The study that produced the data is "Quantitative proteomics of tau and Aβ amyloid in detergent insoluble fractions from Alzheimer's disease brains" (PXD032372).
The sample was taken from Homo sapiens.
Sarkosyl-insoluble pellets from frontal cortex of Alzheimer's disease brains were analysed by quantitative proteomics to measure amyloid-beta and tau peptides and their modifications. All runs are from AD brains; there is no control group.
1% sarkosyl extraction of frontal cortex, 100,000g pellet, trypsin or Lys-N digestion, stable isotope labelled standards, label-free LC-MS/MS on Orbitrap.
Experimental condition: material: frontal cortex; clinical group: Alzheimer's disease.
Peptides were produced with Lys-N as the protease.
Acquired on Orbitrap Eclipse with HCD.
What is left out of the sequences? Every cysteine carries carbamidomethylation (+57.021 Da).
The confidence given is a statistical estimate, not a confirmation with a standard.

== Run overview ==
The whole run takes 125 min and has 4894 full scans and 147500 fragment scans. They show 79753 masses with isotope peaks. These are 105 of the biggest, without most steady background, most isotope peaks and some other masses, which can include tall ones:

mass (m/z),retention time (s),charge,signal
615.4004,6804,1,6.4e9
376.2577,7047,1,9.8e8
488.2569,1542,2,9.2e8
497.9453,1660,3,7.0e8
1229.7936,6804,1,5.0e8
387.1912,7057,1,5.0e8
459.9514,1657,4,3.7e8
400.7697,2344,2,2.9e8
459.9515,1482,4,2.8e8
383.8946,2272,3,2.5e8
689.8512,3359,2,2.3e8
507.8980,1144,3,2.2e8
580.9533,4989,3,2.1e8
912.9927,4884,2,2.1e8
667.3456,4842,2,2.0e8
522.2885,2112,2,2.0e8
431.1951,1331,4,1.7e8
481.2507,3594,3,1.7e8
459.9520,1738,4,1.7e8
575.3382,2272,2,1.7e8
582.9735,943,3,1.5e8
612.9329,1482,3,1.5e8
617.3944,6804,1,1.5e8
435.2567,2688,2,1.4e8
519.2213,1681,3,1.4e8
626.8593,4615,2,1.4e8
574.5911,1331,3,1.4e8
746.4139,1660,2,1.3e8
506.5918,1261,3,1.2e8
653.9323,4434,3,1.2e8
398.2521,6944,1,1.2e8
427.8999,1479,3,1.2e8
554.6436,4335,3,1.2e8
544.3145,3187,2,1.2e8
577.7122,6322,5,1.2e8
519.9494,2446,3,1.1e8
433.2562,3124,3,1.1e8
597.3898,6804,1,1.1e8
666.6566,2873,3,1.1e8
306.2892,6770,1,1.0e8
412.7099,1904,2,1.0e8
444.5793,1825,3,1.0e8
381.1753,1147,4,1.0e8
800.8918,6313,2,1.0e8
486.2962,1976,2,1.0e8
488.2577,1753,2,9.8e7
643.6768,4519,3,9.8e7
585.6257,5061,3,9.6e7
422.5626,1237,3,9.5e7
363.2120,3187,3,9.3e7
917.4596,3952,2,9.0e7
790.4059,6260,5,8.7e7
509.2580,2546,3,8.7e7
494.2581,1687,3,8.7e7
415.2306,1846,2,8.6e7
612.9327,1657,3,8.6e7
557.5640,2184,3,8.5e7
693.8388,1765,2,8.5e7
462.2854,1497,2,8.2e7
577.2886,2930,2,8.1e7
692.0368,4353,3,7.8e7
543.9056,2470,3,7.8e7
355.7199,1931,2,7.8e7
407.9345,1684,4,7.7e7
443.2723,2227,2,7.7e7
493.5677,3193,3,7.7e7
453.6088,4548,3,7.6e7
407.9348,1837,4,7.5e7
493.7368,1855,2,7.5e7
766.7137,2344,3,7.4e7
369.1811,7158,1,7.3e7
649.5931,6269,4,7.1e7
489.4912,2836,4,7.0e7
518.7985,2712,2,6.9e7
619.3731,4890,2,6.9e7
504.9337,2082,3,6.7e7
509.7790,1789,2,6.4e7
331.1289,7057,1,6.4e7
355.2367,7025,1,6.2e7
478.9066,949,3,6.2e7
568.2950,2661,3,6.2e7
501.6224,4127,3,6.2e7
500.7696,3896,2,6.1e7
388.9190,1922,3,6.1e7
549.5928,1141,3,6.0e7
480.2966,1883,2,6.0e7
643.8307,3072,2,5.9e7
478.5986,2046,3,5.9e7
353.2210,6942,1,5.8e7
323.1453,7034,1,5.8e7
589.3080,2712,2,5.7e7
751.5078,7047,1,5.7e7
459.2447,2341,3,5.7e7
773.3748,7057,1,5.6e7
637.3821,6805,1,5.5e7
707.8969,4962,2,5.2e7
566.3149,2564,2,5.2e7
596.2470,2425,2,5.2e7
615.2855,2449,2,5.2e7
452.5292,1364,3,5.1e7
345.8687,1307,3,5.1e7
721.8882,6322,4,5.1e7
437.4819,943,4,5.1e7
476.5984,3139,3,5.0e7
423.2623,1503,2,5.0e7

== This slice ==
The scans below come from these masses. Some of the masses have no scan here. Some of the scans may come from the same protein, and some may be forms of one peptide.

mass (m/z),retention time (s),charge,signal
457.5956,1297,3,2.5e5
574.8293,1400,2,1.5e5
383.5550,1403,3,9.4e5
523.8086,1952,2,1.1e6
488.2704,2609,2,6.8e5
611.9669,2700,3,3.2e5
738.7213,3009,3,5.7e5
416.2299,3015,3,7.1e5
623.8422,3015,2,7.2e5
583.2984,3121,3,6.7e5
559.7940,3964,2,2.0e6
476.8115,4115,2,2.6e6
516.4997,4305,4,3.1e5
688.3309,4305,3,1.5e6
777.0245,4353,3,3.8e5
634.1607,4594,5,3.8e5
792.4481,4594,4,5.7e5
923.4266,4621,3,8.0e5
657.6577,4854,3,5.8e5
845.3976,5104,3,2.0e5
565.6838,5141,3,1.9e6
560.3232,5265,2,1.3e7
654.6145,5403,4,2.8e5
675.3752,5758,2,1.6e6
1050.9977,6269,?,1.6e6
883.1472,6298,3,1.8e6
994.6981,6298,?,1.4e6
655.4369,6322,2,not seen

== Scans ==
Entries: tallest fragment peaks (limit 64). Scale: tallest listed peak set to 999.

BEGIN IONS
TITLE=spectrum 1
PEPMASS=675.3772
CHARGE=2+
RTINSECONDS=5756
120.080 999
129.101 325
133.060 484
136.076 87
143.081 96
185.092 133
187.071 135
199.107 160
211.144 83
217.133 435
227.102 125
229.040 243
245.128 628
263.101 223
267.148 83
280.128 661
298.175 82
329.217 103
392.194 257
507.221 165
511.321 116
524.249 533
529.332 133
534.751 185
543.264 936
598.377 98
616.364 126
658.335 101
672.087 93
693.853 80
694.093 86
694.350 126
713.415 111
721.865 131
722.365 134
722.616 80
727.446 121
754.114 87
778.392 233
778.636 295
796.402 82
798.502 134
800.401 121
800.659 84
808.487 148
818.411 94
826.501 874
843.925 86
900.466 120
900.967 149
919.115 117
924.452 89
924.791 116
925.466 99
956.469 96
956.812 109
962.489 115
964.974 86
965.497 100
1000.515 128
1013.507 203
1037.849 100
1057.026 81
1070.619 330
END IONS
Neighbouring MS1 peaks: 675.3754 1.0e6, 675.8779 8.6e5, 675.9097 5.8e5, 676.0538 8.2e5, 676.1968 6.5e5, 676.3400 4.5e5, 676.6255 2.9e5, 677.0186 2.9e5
Plausible peptides: {"KSITVSPIPFFN": "very high, 99%"}
Fragment matches: 133.060 (y1), 280.128 (y2), 524.249 (y4), 329.217 (b3), 529.332 (b5), 616.364 (b6), 713.415 (b7), 826.501 (b8), 1070.619 (b10), 263.101 (y2-NH3), 507.221 (y4-NH3), 199.107 (b2-NH3), 511.321 (b5-H2O), 808.487 (b8-H2O), 798.502 (a8), 298.175 (SPI internal), 392.194 (PFF internal), 120.080 (F immonium)

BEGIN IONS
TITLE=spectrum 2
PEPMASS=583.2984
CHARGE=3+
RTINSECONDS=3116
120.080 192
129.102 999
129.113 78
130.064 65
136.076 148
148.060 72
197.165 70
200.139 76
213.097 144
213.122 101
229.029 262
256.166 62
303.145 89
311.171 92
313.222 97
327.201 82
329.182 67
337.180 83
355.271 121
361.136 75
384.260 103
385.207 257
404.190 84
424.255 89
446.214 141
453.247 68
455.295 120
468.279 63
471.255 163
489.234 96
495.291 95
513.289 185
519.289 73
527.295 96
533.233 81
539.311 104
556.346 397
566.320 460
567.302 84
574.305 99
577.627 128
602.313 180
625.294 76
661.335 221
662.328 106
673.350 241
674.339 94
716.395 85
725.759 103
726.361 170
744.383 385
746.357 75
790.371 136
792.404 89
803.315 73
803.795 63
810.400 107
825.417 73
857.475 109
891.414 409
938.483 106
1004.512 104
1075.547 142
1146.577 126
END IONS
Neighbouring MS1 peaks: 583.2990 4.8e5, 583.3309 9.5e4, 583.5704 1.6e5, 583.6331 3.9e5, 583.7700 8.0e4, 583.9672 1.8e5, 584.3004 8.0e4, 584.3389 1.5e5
Plausible peptides: {"KSDGTIAAITEKETHF": "very high, 99%"}
Fragment matches: 303.145 (y2), 404.190 (y3), 533.233 (y4), 661.335 (y5), 790.371 (y6), 891.414 (y7), 446.214 (y7^2+), 1004.512 (y8), 1075.547 (y9), 1146.577 (y10), 810.400 (y15^2+), 489.234 (b5), 602.313 (b6), 673.350 (b7), 337.180 (b7^2+), 744.383 (b8), 857.475 (b9), 471.255 (b10-NH3^2+), 716.395 (a8), 577.627 (precursor-NH3^3+), 256.166 (IAA internal), 361.136 (SDGT internal), 120.080 (F immonium)

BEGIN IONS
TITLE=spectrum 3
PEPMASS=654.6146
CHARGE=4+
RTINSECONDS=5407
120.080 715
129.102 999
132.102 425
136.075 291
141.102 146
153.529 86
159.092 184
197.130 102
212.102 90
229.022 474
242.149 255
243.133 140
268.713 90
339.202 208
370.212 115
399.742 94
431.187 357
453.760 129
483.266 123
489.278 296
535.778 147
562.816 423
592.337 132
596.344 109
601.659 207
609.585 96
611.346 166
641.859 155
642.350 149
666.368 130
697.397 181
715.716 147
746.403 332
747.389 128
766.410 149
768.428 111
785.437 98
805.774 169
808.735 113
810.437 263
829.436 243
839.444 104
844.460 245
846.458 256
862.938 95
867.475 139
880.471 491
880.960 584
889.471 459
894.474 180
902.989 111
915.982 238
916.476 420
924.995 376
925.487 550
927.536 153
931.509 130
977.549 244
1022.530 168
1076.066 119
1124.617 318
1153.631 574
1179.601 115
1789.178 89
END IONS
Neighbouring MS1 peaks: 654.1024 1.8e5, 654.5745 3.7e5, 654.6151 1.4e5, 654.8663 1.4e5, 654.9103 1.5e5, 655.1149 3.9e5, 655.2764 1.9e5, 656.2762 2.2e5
Plausible peptides: {"KHQTLQGLAFPLQPEAQRALQQL": "high, 90%"}
Fragment matches: 132.102 (y1), 927.536 (y8), 1153.631 (y10), 453.760 (b8^2+), 977.549 (b9), 489.278 (b9^2+), 1124.617 (b10), 562.816 (b10^2+), 611.346 (b11^2+), 880.471 (b16^2+), 242.149 (y2-H2O), 243.133 (y2-NH3), 846.458 (y15-H2O^2+), 931.509 (y17-H2O^2+), 339.202 (PLQ internal), 120.080 (F immonium)

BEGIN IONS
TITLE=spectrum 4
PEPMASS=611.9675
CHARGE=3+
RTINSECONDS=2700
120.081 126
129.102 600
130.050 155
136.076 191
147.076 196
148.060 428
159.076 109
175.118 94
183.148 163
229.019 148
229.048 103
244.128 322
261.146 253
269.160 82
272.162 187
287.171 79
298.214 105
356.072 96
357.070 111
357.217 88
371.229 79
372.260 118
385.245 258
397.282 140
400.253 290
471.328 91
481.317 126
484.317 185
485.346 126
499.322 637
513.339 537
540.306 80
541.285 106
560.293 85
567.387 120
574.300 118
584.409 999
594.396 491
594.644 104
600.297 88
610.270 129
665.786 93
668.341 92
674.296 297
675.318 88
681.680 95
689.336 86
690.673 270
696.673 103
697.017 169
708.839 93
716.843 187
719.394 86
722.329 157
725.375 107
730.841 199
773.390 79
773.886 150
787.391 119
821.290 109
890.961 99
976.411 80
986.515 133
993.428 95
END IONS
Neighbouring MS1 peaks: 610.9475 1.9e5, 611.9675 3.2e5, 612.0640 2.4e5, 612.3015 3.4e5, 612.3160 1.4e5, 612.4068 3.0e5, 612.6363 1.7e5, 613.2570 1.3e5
Plausible peptides: {"KVENEDM(ox)NKDQILLE": "very high, 99%"}
Fragment matches: 148.060 (y1), 261.146 (y2), 560.293 (y9^2+), 357.217 (b3), 600.297 (b5), 976.411 (b8), 610.270 (b10^2+), 674.296 (b11^2+), 730.841 (b12^2+), 787.391 (b13^2+), 130.050 (y1-H2O), 665.786 (b11-NH3^2+), 722.329 (b12-NH3^2+)

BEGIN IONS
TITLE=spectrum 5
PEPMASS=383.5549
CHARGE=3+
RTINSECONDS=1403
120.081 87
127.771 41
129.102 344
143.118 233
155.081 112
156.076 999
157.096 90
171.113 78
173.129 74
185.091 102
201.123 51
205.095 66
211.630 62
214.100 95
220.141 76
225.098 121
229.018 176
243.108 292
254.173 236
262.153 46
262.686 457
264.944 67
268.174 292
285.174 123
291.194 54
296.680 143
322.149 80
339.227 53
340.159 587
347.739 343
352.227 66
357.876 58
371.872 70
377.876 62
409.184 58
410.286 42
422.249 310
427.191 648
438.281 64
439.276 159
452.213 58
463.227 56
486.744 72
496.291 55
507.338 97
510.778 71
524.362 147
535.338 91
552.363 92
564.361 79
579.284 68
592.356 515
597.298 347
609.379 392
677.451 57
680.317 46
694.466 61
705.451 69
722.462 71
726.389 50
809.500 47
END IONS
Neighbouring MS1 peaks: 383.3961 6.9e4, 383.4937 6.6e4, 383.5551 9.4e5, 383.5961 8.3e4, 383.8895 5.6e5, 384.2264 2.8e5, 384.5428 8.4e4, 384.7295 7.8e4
Plausible peptides: {"KRPGIGLSPSH": "very high, 99%"}
Fragment matches: 156.076 (y1), 243.108 (y2), 340.159 (y3), 427.191 (y4), 214.100 (y4^2+), 597.298 (y6), 510.778 (y10^2+), 439.276 (b4), 220.141 (b4^2+), 552.363 (b5), 609.379 (b6), 722.462 (b7), 809.500 (b8), 225.098 (y2-H2O), 322.149 (y3-H2O), 409.184 (y4-H2O), 205.095 (y4-H2O^2+), 579.284 (y6-H2O), 268.174 (b2-NH3), 422.249 (b4-NH3), 211.630 (b4-NH3^2+), 535.338 (b5-NH3), 592.356 (b6-NH3), 296.680 (b6-NH3^2+), 524.362 (a5), 694.466 (a7), 377.876 (precursor-NH3^3+), 143.118 (GI-CO internal), 155.081 (PG internal), 157.096 (SP-CO internal), 171.113 (GI internal), 173.129 (LS-CO internal), 185.091 (SP internal), 201.123 (LS internal)

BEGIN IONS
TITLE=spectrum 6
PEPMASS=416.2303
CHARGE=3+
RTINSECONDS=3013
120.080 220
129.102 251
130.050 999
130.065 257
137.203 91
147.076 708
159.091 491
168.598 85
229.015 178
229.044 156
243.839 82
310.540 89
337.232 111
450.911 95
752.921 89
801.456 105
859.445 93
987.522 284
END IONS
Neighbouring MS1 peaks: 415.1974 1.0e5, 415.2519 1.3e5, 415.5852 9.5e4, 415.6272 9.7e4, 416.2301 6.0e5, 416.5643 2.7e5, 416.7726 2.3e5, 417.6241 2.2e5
Plausible peptides: {"KKSADTLWGIQ": "high, 90%"}
Fragment matches: 147.076 (y1), 129.102 (b2^2+), 987.522 (b9), 130.050 (y1-NH3), 159.091 (W immonium)

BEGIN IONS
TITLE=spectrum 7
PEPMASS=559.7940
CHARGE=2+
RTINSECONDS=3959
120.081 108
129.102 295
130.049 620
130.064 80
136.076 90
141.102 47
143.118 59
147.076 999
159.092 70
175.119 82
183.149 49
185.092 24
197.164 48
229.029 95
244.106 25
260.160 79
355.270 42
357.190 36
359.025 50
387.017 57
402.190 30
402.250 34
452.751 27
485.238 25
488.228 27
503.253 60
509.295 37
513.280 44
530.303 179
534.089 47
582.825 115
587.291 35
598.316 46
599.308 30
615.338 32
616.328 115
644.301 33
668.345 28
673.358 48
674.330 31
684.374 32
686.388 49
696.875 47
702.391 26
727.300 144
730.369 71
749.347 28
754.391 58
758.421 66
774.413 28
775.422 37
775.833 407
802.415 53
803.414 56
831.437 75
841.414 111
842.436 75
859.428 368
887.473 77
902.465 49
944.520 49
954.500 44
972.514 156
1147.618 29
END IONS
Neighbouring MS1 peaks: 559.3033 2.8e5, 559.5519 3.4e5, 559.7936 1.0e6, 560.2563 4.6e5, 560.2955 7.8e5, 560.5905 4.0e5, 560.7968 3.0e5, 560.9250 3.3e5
Plausible peptides: {"KSADTLWGIQ": "very high, 99%"}
Fragment matches: 147.076 (y1), 260.160 (y2), 616.328 (b6), 802.415 (b7), 859.428 (b8), 972.514 (b9), 130.049 (y1-NH3), 485.238 (b5-H2O), 598.316 (b6-H2O), 599.308 (b6-NH3), 841.414 (b8-H2O), 954.500 (b9-H2O), 774.413 (a7), 831.437 (a8), 944.520 (a9), 244.106 (WG internal), 357.190 (LWG internal), 159.092 (W immonium)

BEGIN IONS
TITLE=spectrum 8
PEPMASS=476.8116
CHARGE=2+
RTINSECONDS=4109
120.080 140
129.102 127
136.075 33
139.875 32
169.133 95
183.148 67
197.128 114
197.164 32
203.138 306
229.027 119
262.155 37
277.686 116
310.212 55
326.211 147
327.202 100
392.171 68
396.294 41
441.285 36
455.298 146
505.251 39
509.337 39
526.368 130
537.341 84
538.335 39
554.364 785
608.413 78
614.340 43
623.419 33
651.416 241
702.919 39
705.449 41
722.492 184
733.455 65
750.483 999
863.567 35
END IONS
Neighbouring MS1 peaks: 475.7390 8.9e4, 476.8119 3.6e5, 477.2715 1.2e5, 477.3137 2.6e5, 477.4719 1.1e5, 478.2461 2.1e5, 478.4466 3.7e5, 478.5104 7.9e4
Plausible peptides: {"KVNIVPVIA": "very high, 99%"}
Fragment matches: 203.138 (y2), 455.298 (b4), 554.364 (b5), 277.686 (b5^2+), 651.416 (b6), 326.211 (b6^2+), 750.483 (b7), 863.567 (b8), 537.341 (b5-NH3), 733.455 (b7-NH3), 526.368 (a5), 623.419 (a6), 722.492 (a7), 169.133 (VP-CO internal), 197.128 (VP internal), 310.212 (IVP internal), 327.202 (VNI internal)

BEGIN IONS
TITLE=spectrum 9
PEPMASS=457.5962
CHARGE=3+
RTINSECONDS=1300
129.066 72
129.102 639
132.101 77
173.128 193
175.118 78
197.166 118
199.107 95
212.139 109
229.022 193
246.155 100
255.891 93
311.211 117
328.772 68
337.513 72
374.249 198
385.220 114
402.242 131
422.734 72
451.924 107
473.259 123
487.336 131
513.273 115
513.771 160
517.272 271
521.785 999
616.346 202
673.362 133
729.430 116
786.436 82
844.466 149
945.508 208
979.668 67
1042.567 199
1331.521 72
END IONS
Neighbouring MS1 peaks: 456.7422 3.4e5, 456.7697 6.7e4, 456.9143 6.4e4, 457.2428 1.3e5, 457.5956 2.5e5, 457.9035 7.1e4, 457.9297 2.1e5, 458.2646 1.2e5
Plausible peptides: {"KSIPTDNQIKAR": "very high, 99%"}
Fragment matches: 175.118 (y1), 246.155 (y2), 374.249 (y3), 487.336 (y4), 729.430 (y6), 844.466 (y7), 422.734 (y7^2+), 945.508 (y8), 473.259 (y8^2+), 1042.567 (y9), 521.785 (y9^2+), 513.273 (y9-NH3^2+), 199.107 (b2-NH3), 311.211 (b3-H2O), 451.924 (precursor-NH3^3+)

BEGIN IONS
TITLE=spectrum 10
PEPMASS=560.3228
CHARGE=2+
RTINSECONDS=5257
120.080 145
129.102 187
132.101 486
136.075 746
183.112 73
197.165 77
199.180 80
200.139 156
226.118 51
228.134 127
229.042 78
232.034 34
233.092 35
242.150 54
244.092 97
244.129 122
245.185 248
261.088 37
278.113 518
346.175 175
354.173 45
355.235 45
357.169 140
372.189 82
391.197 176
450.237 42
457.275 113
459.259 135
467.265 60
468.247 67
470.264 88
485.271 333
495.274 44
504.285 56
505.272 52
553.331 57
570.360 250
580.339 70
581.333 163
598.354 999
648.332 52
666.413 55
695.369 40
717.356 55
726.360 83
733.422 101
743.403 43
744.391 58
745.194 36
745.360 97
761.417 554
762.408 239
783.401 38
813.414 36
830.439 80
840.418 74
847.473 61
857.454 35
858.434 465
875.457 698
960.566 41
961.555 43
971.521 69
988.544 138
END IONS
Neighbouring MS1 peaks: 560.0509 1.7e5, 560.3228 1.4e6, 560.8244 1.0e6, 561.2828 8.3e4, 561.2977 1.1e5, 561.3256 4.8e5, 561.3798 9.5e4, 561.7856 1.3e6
Plausible peptides: {"KDQLIYNLL": "very high, 99%"}
Fragment matches: 132.101 (y1), 245.185 (y2), 244.129 (b2), 372.189 (b3), 485.271 (b4), 598.354 (b5), 761.417 (b6), 875.457 (b7), 988.544 (b8), 226.118 (b2-H2O), 354.173 (b3-H2O), 467.265 (b4-H2O), 468.247 (b4-NH3), 580.339 (b5-H2O), 581.333 (b5-NH3), 743.403 (b6-H2O), 744.391 (b6-NH3), 857.454 (b7-H2O), 858.434 (b7-NH3), 971.521 (b8-NH3), 457.275 (a4), 570.360 (a5), 733.422 (a6), 200.139 (NL-CO internal), 228.134 (NL internal), 242.150 (QL internal), 244.092 (DQ internal), 278.113 (YN internal), 355.235 (QLI internal), 391.197 (IYN internal), 136.075 (Y immonium)

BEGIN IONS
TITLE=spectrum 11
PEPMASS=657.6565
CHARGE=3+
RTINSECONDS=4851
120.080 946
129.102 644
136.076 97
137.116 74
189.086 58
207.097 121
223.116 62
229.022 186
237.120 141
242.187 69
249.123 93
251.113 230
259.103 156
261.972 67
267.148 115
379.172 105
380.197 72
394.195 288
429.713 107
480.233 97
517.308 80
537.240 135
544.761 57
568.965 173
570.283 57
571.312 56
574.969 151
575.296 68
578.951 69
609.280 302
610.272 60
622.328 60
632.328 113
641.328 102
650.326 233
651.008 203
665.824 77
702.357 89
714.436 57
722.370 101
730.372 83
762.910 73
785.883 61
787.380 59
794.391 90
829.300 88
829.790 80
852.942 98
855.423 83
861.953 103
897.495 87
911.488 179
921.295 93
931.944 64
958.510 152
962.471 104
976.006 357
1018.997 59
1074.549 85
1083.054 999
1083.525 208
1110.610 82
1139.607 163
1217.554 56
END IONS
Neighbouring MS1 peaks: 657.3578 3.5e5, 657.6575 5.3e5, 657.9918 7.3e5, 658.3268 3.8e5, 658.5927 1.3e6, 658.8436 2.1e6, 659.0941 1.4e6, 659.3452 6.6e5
Plausible peptides: {"(ac)-AHQTGIHATEELKEFFA": "very high, 99%"}
Fragment matches: 237.120 (y2), 641.328 (y5), 251.113 (b2), 379.172 (b3), 537.240 (b5), 650.326 (b6), 787.380 (b7), 394.195 (b7^2+), 429.713 (b8^2+), 480.233 (b9^2+), 544.761 (b10^2+), 1217.554 (b11), 609.280 (b11^2+), 665.824 (b12^2+), 794.391 (b14^2+), 785.883 (b14-NH3^2+), 223.116 (a2), 622.328 (a6), 120.080 (F immonium)

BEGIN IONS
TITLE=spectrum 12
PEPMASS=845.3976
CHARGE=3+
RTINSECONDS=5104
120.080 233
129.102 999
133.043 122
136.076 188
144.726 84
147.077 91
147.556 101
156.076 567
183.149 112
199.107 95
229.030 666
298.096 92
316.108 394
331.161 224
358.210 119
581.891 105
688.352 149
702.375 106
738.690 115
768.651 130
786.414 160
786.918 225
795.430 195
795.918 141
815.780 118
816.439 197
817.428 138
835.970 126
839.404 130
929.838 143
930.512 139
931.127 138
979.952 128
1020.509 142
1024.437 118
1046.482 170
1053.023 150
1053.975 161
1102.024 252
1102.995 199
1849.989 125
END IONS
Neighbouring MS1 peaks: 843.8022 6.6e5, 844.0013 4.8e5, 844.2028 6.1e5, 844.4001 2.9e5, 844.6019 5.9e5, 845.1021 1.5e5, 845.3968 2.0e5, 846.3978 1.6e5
Plausible peptides: {"KSDPFLVFYRSNEDGTFTICH isolated at M+1": "high, 90%"}
Fragment matches: 156.076 (y1), 316.108 (y2), 979.952 (y16^2+), 1102.024 (y18^2+), 331.161 (b3), 1053.023 (b18^2+), 298.096 (y2-H2O), 199.107 (b2-NH3), 839.404 (precursor-NH3^3+), 358.210 (PFL internal), 120.080 (F immonium), 133.043 (C(cam) immonium), 136.076 (Y immonium)

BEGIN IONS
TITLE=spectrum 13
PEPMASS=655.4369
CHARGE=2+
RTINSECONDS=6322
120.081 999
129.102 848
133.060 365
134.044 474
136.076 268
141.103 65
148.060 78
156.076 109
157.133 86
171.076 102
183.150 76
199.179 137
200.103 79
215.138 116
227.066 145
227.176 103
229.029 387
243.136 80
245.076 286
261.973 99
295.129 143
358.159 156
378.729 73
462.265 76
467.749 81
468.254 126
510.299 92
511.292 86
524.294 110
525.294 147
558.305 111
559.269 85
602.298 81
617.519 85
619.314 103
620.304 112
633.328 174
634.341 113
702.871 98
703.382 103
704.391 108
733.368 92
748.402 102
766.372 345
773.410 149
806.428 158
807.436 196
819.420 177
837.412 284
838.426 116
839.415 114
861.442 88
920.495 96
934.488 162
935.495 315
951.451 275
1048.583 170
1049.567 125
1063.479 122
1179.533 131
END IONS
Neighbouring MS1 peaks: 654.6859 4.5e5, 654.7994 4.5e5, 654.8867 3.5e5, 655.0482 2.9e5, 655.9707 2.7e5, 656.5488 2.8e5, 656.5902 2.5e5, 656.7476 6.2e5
Plausible peptides: none found

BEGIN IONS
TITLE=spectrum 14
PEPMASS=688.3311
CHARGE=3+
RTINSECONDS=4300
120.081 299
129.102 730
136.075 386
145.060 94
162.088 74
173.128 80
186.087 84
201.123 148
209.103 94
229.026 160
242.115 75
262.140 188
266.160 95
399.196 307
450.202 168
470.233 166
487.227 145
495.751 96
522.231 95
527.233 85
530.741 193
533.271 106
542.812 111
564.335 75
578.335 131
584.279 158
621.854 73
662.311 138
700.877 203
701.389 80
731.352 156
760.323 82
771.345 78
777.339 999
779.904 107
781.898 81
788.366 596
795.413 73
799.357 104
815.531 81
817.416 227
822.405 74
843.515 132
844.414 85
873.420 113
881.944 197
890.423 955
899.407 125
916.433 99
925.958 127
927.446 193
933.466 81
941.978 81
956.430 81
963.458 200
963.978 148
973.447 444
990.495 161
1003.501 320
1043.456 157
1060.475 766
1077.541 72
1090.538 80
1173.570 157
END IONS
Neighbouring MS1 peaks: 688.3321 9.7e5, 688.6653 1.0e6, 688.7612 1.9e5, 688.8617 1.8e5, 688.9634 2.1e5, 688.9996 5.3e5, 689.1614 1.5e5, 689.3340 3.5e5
Plausible peptides: {"KAADFEDLLSGQGFNAHKD": "very high, 99%"}
Fragment matches: 262.140 (y2), 399.196 (y3), 470.233 (y4), 584.279 (y5), 731.352 (y6), 788.366 (y7), 916.433 (y8), 973.447 (y9), 487.227 (y9^2+), 1060.475 (y10), 530.741 (y10^2+), 1173.570 (y11), 533.271 (b5), 662.311 (b6), 777.339 (b7), 890.423 (b8), 1003.501 (b9), 1090.538 (b10), 771.345 (y7-NH3), 899.407 (y8-NH3), 450.202 (y8-NH3^2+), 956.430 (y9-NH3), 1043.456 (y10-NH3), 522.231 (y10-NH3^2+), 760.323 (b7-NH3), 145.060 (SG internal), 173.128 (LS-CO internal), 186.087 (GQ internal), 201.123 (LS internal), 209.103 (AH internal), 266.160 (HK internal), 120.081 (F immonium)

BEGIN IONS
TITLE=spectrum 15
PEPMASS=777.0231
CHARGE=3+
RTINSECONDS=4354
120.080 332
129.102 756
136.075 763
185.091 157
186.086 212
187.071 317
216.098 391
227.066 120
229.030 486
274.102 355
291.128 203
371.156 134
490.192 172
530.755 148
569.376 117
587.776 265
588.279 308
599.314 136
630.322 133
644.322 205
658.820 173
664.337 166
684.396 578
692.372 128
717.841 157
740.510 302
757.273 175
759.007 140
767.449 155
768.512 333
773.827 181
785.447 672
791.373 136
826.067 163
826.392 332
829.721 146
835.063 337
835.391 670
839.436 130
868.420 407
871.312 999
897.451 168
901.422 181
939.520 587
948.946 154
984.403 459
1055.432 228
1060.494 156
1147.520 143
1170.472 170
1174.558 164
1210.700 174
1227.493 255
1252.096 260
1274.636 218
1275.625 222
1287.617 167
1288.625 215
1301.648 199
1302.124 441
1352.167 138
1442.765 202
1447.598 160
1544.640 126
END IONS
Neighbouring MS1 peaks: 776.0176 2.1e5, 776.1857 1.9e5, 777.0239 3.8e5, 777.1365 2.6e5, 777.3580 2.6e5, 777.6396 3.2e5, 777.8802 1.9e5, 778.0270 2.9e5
Plausible peptides: {"RLTVVDTPGYGDAINCRDCF": "very high, 99%"}
Fragment matches: 757.273 (y5), 871.312 (y6), 984.403 (y7), 1055.432 (y8), 1170.472 (y9), 1227.493 (y10), 1447.598 (y12), 1544.640 (y13), 569.376 (b5), 684.396 (b6), 785.447 (b7), 939.520 (b9), 1274.636 (b12), 767.449 (b7-H2O), 664.337 (b13-H2O^2+), 371.156 (DTPG internal), 490.192 (PGYGD internal), 120.080 (F immonium), 136.075 (Y immonium)

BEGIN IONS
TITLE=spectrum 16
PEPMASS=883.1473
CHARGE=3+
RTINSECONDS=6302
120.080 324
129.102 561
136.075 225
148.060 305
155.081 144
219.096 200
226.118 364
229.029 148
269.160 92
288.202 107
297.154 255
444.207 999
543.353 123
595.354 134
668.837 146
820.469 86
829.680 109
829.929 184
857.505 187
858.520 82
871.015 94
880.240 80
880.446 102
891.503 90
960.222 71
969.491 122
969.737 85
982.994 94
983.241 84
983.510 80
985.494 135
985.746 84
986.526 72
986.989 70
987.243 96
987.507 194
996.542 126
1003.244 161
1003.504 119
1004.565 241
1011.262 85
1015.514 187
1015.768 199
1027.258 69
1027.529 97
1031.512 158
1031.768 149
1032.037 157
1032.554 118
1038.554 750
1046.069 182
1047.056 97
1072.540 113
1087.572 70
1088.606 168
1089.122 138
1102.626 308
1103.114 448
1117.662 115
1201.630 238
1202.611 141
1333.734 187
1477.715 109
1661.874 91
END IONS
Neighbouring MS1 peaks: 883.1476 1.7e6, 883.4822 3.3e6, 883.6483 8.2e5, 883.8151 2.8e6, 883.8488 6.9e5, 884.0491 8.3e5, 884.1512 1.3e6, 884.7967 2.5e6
Plausible peptides: {"KSTLINSLFLTDLYPERVIPGAAE": "very high, 99%"}
Fragment matches: 148.060 (y1), 219.096 (y2), 444.207 (y5), 1038.554 (y10), 1201.630 (y11), 543.353 (b5), 857.505 (b8), 1004.565 (b9), 1117.662 (b10), 1333.734 (b12), 996.542 (b17^2+), 1046.069 (b18^2+), 1102.626 (b19^2+), 987.507 (y18-NH3^2+), 155.081 (PG internal), 226.118 (PGA internal), 297.154 (PGAA internal), 595.354 (PERVI internal), 120.080 (F immonium), 136.075 (Y immonium)

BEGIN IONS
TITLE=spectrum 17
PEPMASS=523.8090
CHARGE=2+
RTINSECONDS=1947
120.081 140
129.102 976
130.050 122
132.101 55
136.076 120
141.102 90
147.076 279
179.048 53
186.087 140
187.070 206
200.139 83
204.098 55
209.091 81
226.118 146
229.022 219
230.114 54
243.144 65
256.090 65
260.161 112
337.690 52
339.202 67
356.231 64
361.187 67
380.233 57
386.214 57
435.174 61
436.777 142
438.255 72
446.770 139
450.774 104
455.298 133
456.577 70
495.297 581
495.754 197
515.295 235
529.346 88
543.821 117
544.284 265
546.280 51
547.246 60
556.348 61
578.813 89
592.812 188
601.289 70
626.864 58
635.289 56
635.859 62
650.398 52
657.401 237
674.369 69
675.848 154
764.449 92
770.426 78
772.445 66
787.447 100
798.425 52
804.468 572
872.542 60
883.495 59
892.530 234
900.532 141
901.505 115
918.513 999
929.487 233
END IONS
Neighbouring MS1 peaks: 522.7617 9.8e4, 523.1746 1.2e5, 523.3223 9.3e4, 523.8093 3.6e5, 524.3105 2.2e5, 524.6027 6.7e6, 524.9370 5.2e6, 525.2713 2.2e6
Plausible peptides: no reliable match

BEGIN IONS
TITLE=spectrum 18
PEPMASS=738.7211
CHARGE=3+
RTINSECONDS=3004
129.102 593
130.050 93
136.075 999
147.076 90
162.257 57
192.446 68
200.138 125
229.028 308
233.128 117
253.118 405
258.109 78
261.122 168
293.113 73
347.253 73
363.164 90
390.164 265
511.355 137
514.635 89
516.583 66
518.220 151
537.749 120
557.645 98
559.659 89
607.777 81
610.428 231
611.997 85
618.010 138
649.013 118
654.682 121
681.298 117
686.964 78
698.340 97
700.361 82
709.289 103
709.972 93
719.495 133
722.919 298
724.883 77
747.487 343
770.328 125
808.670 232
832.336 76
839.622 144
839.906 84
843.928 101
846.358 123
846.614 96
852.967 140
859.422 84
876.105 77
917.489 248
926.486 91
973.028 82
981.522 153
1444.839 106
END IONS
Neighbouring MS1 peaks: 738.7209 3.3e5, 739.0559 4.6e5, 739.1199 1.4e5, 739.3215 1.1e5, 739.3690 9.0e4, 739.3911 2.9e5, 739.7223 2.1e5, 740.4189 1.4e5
Plausible peptides: {"KAVLVVHPDKATGQPYEQYA": "high, 90%"}
Fragment matches: 253.118 (y2), 770.328 (y6), 200.138 (b2), 511.355 (b5), 610.428 (b6), 747.487 (b7), 1444.839 (b14), 722.919 (b14^2+), 852.967 (b16^2+), 917.489 (b17^2+), 981.522 (b18^2+), 363.164 (y3-H2O), 973.028 (b18-NH3^2+), 719.495 (a7), 390.164 (PYE internal), 518.220 (QPYE internal), 136.075 (Y immonium)

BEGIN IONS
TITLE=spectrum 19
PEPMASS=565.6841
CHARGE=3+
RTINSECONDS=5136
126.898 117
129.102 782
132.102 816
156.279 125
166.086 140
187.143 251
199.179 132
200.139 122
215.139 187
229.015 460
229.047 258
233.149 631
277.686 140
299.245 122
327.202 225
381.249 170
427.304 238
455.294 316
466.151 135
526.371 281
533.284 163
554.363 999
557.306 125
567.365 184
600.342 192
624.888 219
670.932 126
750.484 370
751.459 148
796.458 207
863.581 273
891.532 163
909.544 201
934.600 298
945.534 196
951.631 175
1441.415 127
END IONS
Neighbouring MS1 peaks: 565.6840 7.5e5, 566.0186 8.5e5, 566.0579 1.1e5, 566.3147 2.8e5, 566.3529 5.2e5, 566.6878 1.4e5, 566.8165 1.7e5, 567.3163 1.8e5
Compared with scan 8, this peptide measures about 742.42 Da heavier. The peaks in common include scan 8's b4, b5, b5^2+, b7 and b8.
Plausible peptides: {"KVNIVPVIAKADTLTL": "very high, 99%"}
Fragment matches: 132.102 (y1), 233.149 (y2), 455.294 (b4), 554.363 (b5), 277.686 (b5^2+), 750.484 (b7), 863.581 (b8), 934.600 (b9), 567.365 (b11^2+), 624.888 (b12^2+), 215.139 (y2-H2O), 427.304 (a4), 526.371 (a5), 200.139 (AK internal), 327.202 (VNI internal), 381.249 (PVIA internal)

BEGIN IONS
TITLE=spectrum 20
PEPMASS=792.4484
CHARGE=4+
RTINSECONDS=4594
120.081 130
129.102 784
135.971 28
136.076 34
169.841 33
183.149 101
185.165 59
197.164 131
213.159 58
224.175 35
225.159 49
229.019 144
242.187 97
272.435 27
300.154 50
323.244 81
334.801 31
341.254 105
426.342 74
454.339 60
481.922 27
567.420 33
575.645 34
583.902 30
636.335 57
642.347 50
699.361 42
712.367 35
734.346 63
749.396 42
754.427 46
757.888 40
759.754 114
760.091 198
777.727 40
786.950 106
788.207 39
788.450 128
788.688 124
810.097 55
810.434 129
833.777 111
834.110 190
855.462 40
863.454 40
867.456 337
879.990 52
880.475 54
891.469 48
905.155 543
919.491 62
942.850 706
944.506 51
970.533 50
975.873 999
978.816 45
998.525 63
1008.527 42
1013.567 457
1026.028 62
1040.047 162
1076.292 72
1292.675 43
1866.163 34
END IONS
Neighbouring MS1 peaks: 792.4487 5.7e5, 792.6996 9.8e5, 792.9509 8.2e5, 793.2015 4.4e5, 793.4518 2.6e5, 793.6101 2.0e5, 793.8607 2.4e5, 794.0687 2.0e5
Plausible peptides: {"KLVIITAGARQQEGESRLNLVQRNVNIF": "high, 90%"}
Fragment matches: 786.950 (y13^2+), 879.990 (y15^2+), 944.506 (y16^2+), 1008.527 (y17^2+), 810.097 (y21^3+), 833.777 (y22^3+), 867.456 (y23^3+), 905.155 (y24^3+), 942.850 (y25^3+), 975.873 (y26^3+), 1013.567 (y27^3+), 242.187 (b2), 341.254 (b3), 454.339 (b4), 567.420 (b5), 224.175 (b2-H2O), 225.159 (b2-NH3), 323.244 (b3-H2O), 426.342 (a4), 185.165 (LV-CO internal), 213.159 (LV internal), 120.081 (F immonium), 810.434 (y21^3+ M+1), 834.110 (y22^3+ M+1)

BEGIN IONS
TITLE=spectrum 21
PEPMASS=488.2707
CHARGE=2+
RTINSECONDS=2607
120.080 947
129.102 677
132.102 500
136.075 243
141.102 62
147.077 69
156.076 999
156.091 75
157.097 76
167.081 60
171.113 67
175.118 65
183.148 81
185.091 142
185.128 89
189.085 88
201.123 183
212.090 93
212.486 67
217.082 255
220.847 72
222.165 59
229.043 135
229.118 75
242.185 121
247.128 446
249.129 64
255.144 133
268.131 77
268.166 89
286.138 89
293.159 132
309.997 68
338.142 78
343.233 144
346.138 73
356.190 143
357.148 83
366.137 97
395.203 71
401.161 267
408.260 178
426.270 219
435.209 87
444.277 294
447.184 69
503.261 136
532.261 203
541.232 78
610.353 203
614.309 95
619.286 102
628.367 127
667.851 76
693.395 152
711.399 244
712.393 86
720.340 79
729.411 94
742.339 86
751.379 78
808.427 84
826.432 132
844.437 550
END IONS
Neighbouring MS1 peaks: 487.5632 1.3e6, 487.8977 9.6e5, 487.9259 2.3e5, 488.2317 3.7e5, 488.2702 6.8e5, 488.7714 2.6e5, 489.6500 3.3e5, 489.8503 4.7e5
Plausible peptides: {"KLTTPSTDL": "very high, 99%"}
Fragment matches: 132.102 (y1), 247.128 (y2), 435.209 (y4), 532.261 (y5), 242.185 (b2), 343.233 (b3), 444.277 (b4), 628.367 (b6), 729.411 (b7), 844.437 (b8), 229.118 (y2-H2O), 426.270 (b4-H2O), 610.353 (b6-H2O), 711.399 (b7-H2O), 826.432 (b8-H2O), 268.131 (TPS-H2O internal), 286.138 (TPS internal)

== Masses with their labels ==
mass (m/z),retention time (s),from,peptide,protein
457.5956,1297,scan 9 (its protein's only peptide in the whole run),KSIPTDNQIKAR,NQO1 (rests on one peptide)
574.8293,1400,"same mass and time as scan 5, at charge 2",KRPGIGLSPSH,DNAJC6
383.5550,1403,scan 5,KRPGIGLSPSH,DNAJC6
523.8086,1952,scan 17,not assigned,-
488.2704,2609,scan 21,KLTTPSTDL,SLC6A11
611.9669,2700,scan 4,KVENEDM(ox)NKDQILLE,SEPTIN2
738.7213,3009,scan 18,KAVLVVHPDKATGQPYEQYA,DNAJC6
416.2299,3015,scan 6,KKSADTLWGIQ,LDHA
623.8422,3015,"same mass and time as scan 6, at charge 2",KKSADTLWGIQ,LDHA
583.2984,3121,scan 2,KSDGTIAAITEKETHF,SLC6A11
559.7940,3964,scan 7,KSADTLWGIQ,LDHA
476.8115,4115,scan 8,KVNIVPVIA,SEPTIN2
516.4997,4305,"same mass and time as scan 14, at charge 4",KAADFEDLLSGQGFNAHKD,DNAJC6
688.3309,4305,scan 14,KAADFEDLLSGQGFNAHKD,DNAJC6
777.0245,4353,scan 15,RLTVVDTPGYGDAINCRDCF,SEPTIN2
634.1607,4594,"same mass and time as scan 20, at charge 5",KLVIITAGARQQEGESRLNLVQRNVNIF,LDHA
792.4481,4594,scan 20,KLVIITAGARQQEGESRLNLVQRNVNIF,LDHA
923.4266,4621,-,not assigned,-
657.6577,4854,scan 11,(ac)-AHQTGIHATEELKEFFA,TWF2
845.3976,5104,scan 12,KSDPFLVFYRSNEDGTFTICH isolated at M+1,CPNE5 (or a close relative)
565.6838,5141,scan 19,KVNIVPVIAKADTLTL,SEPTIN2
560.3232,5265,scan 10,KDQLIYNLL,LDHA
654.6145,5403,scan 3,KHQTLQGLAFPLQPEAQRALQQL,TWF2
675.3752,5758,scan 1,KSITVSPIPFFN,DNAJC6
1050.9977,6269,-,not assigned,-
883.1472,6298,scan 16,KSTLINSLFLTDLYPERVIPGAAE,SEPTIN2
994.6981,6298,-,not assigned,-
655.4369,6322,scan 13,not assigned,-

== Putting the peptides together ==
- Scans 1, 5, 14 and 18: 4 peptides of Auxilin (DNAJC6, O75061). These scans cover residues 198-208, 234-245, 778-796 and 871-890 of its 913 residues.
- Scans 2 and 21: 2 peptides of Sodium- and chloride-dependent GABA transporter 3 (SLC6A11, P48066). These scans cover residues 586-594 and 617-632 of its 632 residues.
- Scans 3 and 11: 2 peptides of Twinfilin-2 (TWF2, Q6IBS0). These scans cover residues 2-18 and 171-193 of its 349 residues.
- Scans 4, 8, 15, 16 and 19: 5 peptides of Septin-2 (SEPTIN2, Q15019). These scans cover residues 50-73, 96-115, 174-189 and 310-324 of its 361 residues.
- Scans 6, 7, 10 and 20: 4 peptides of L-lactate dehydrogenase A chain (LDHA, P00338). These scans cover residues 5-13, 90-117 and 317-327 of its 332 residues.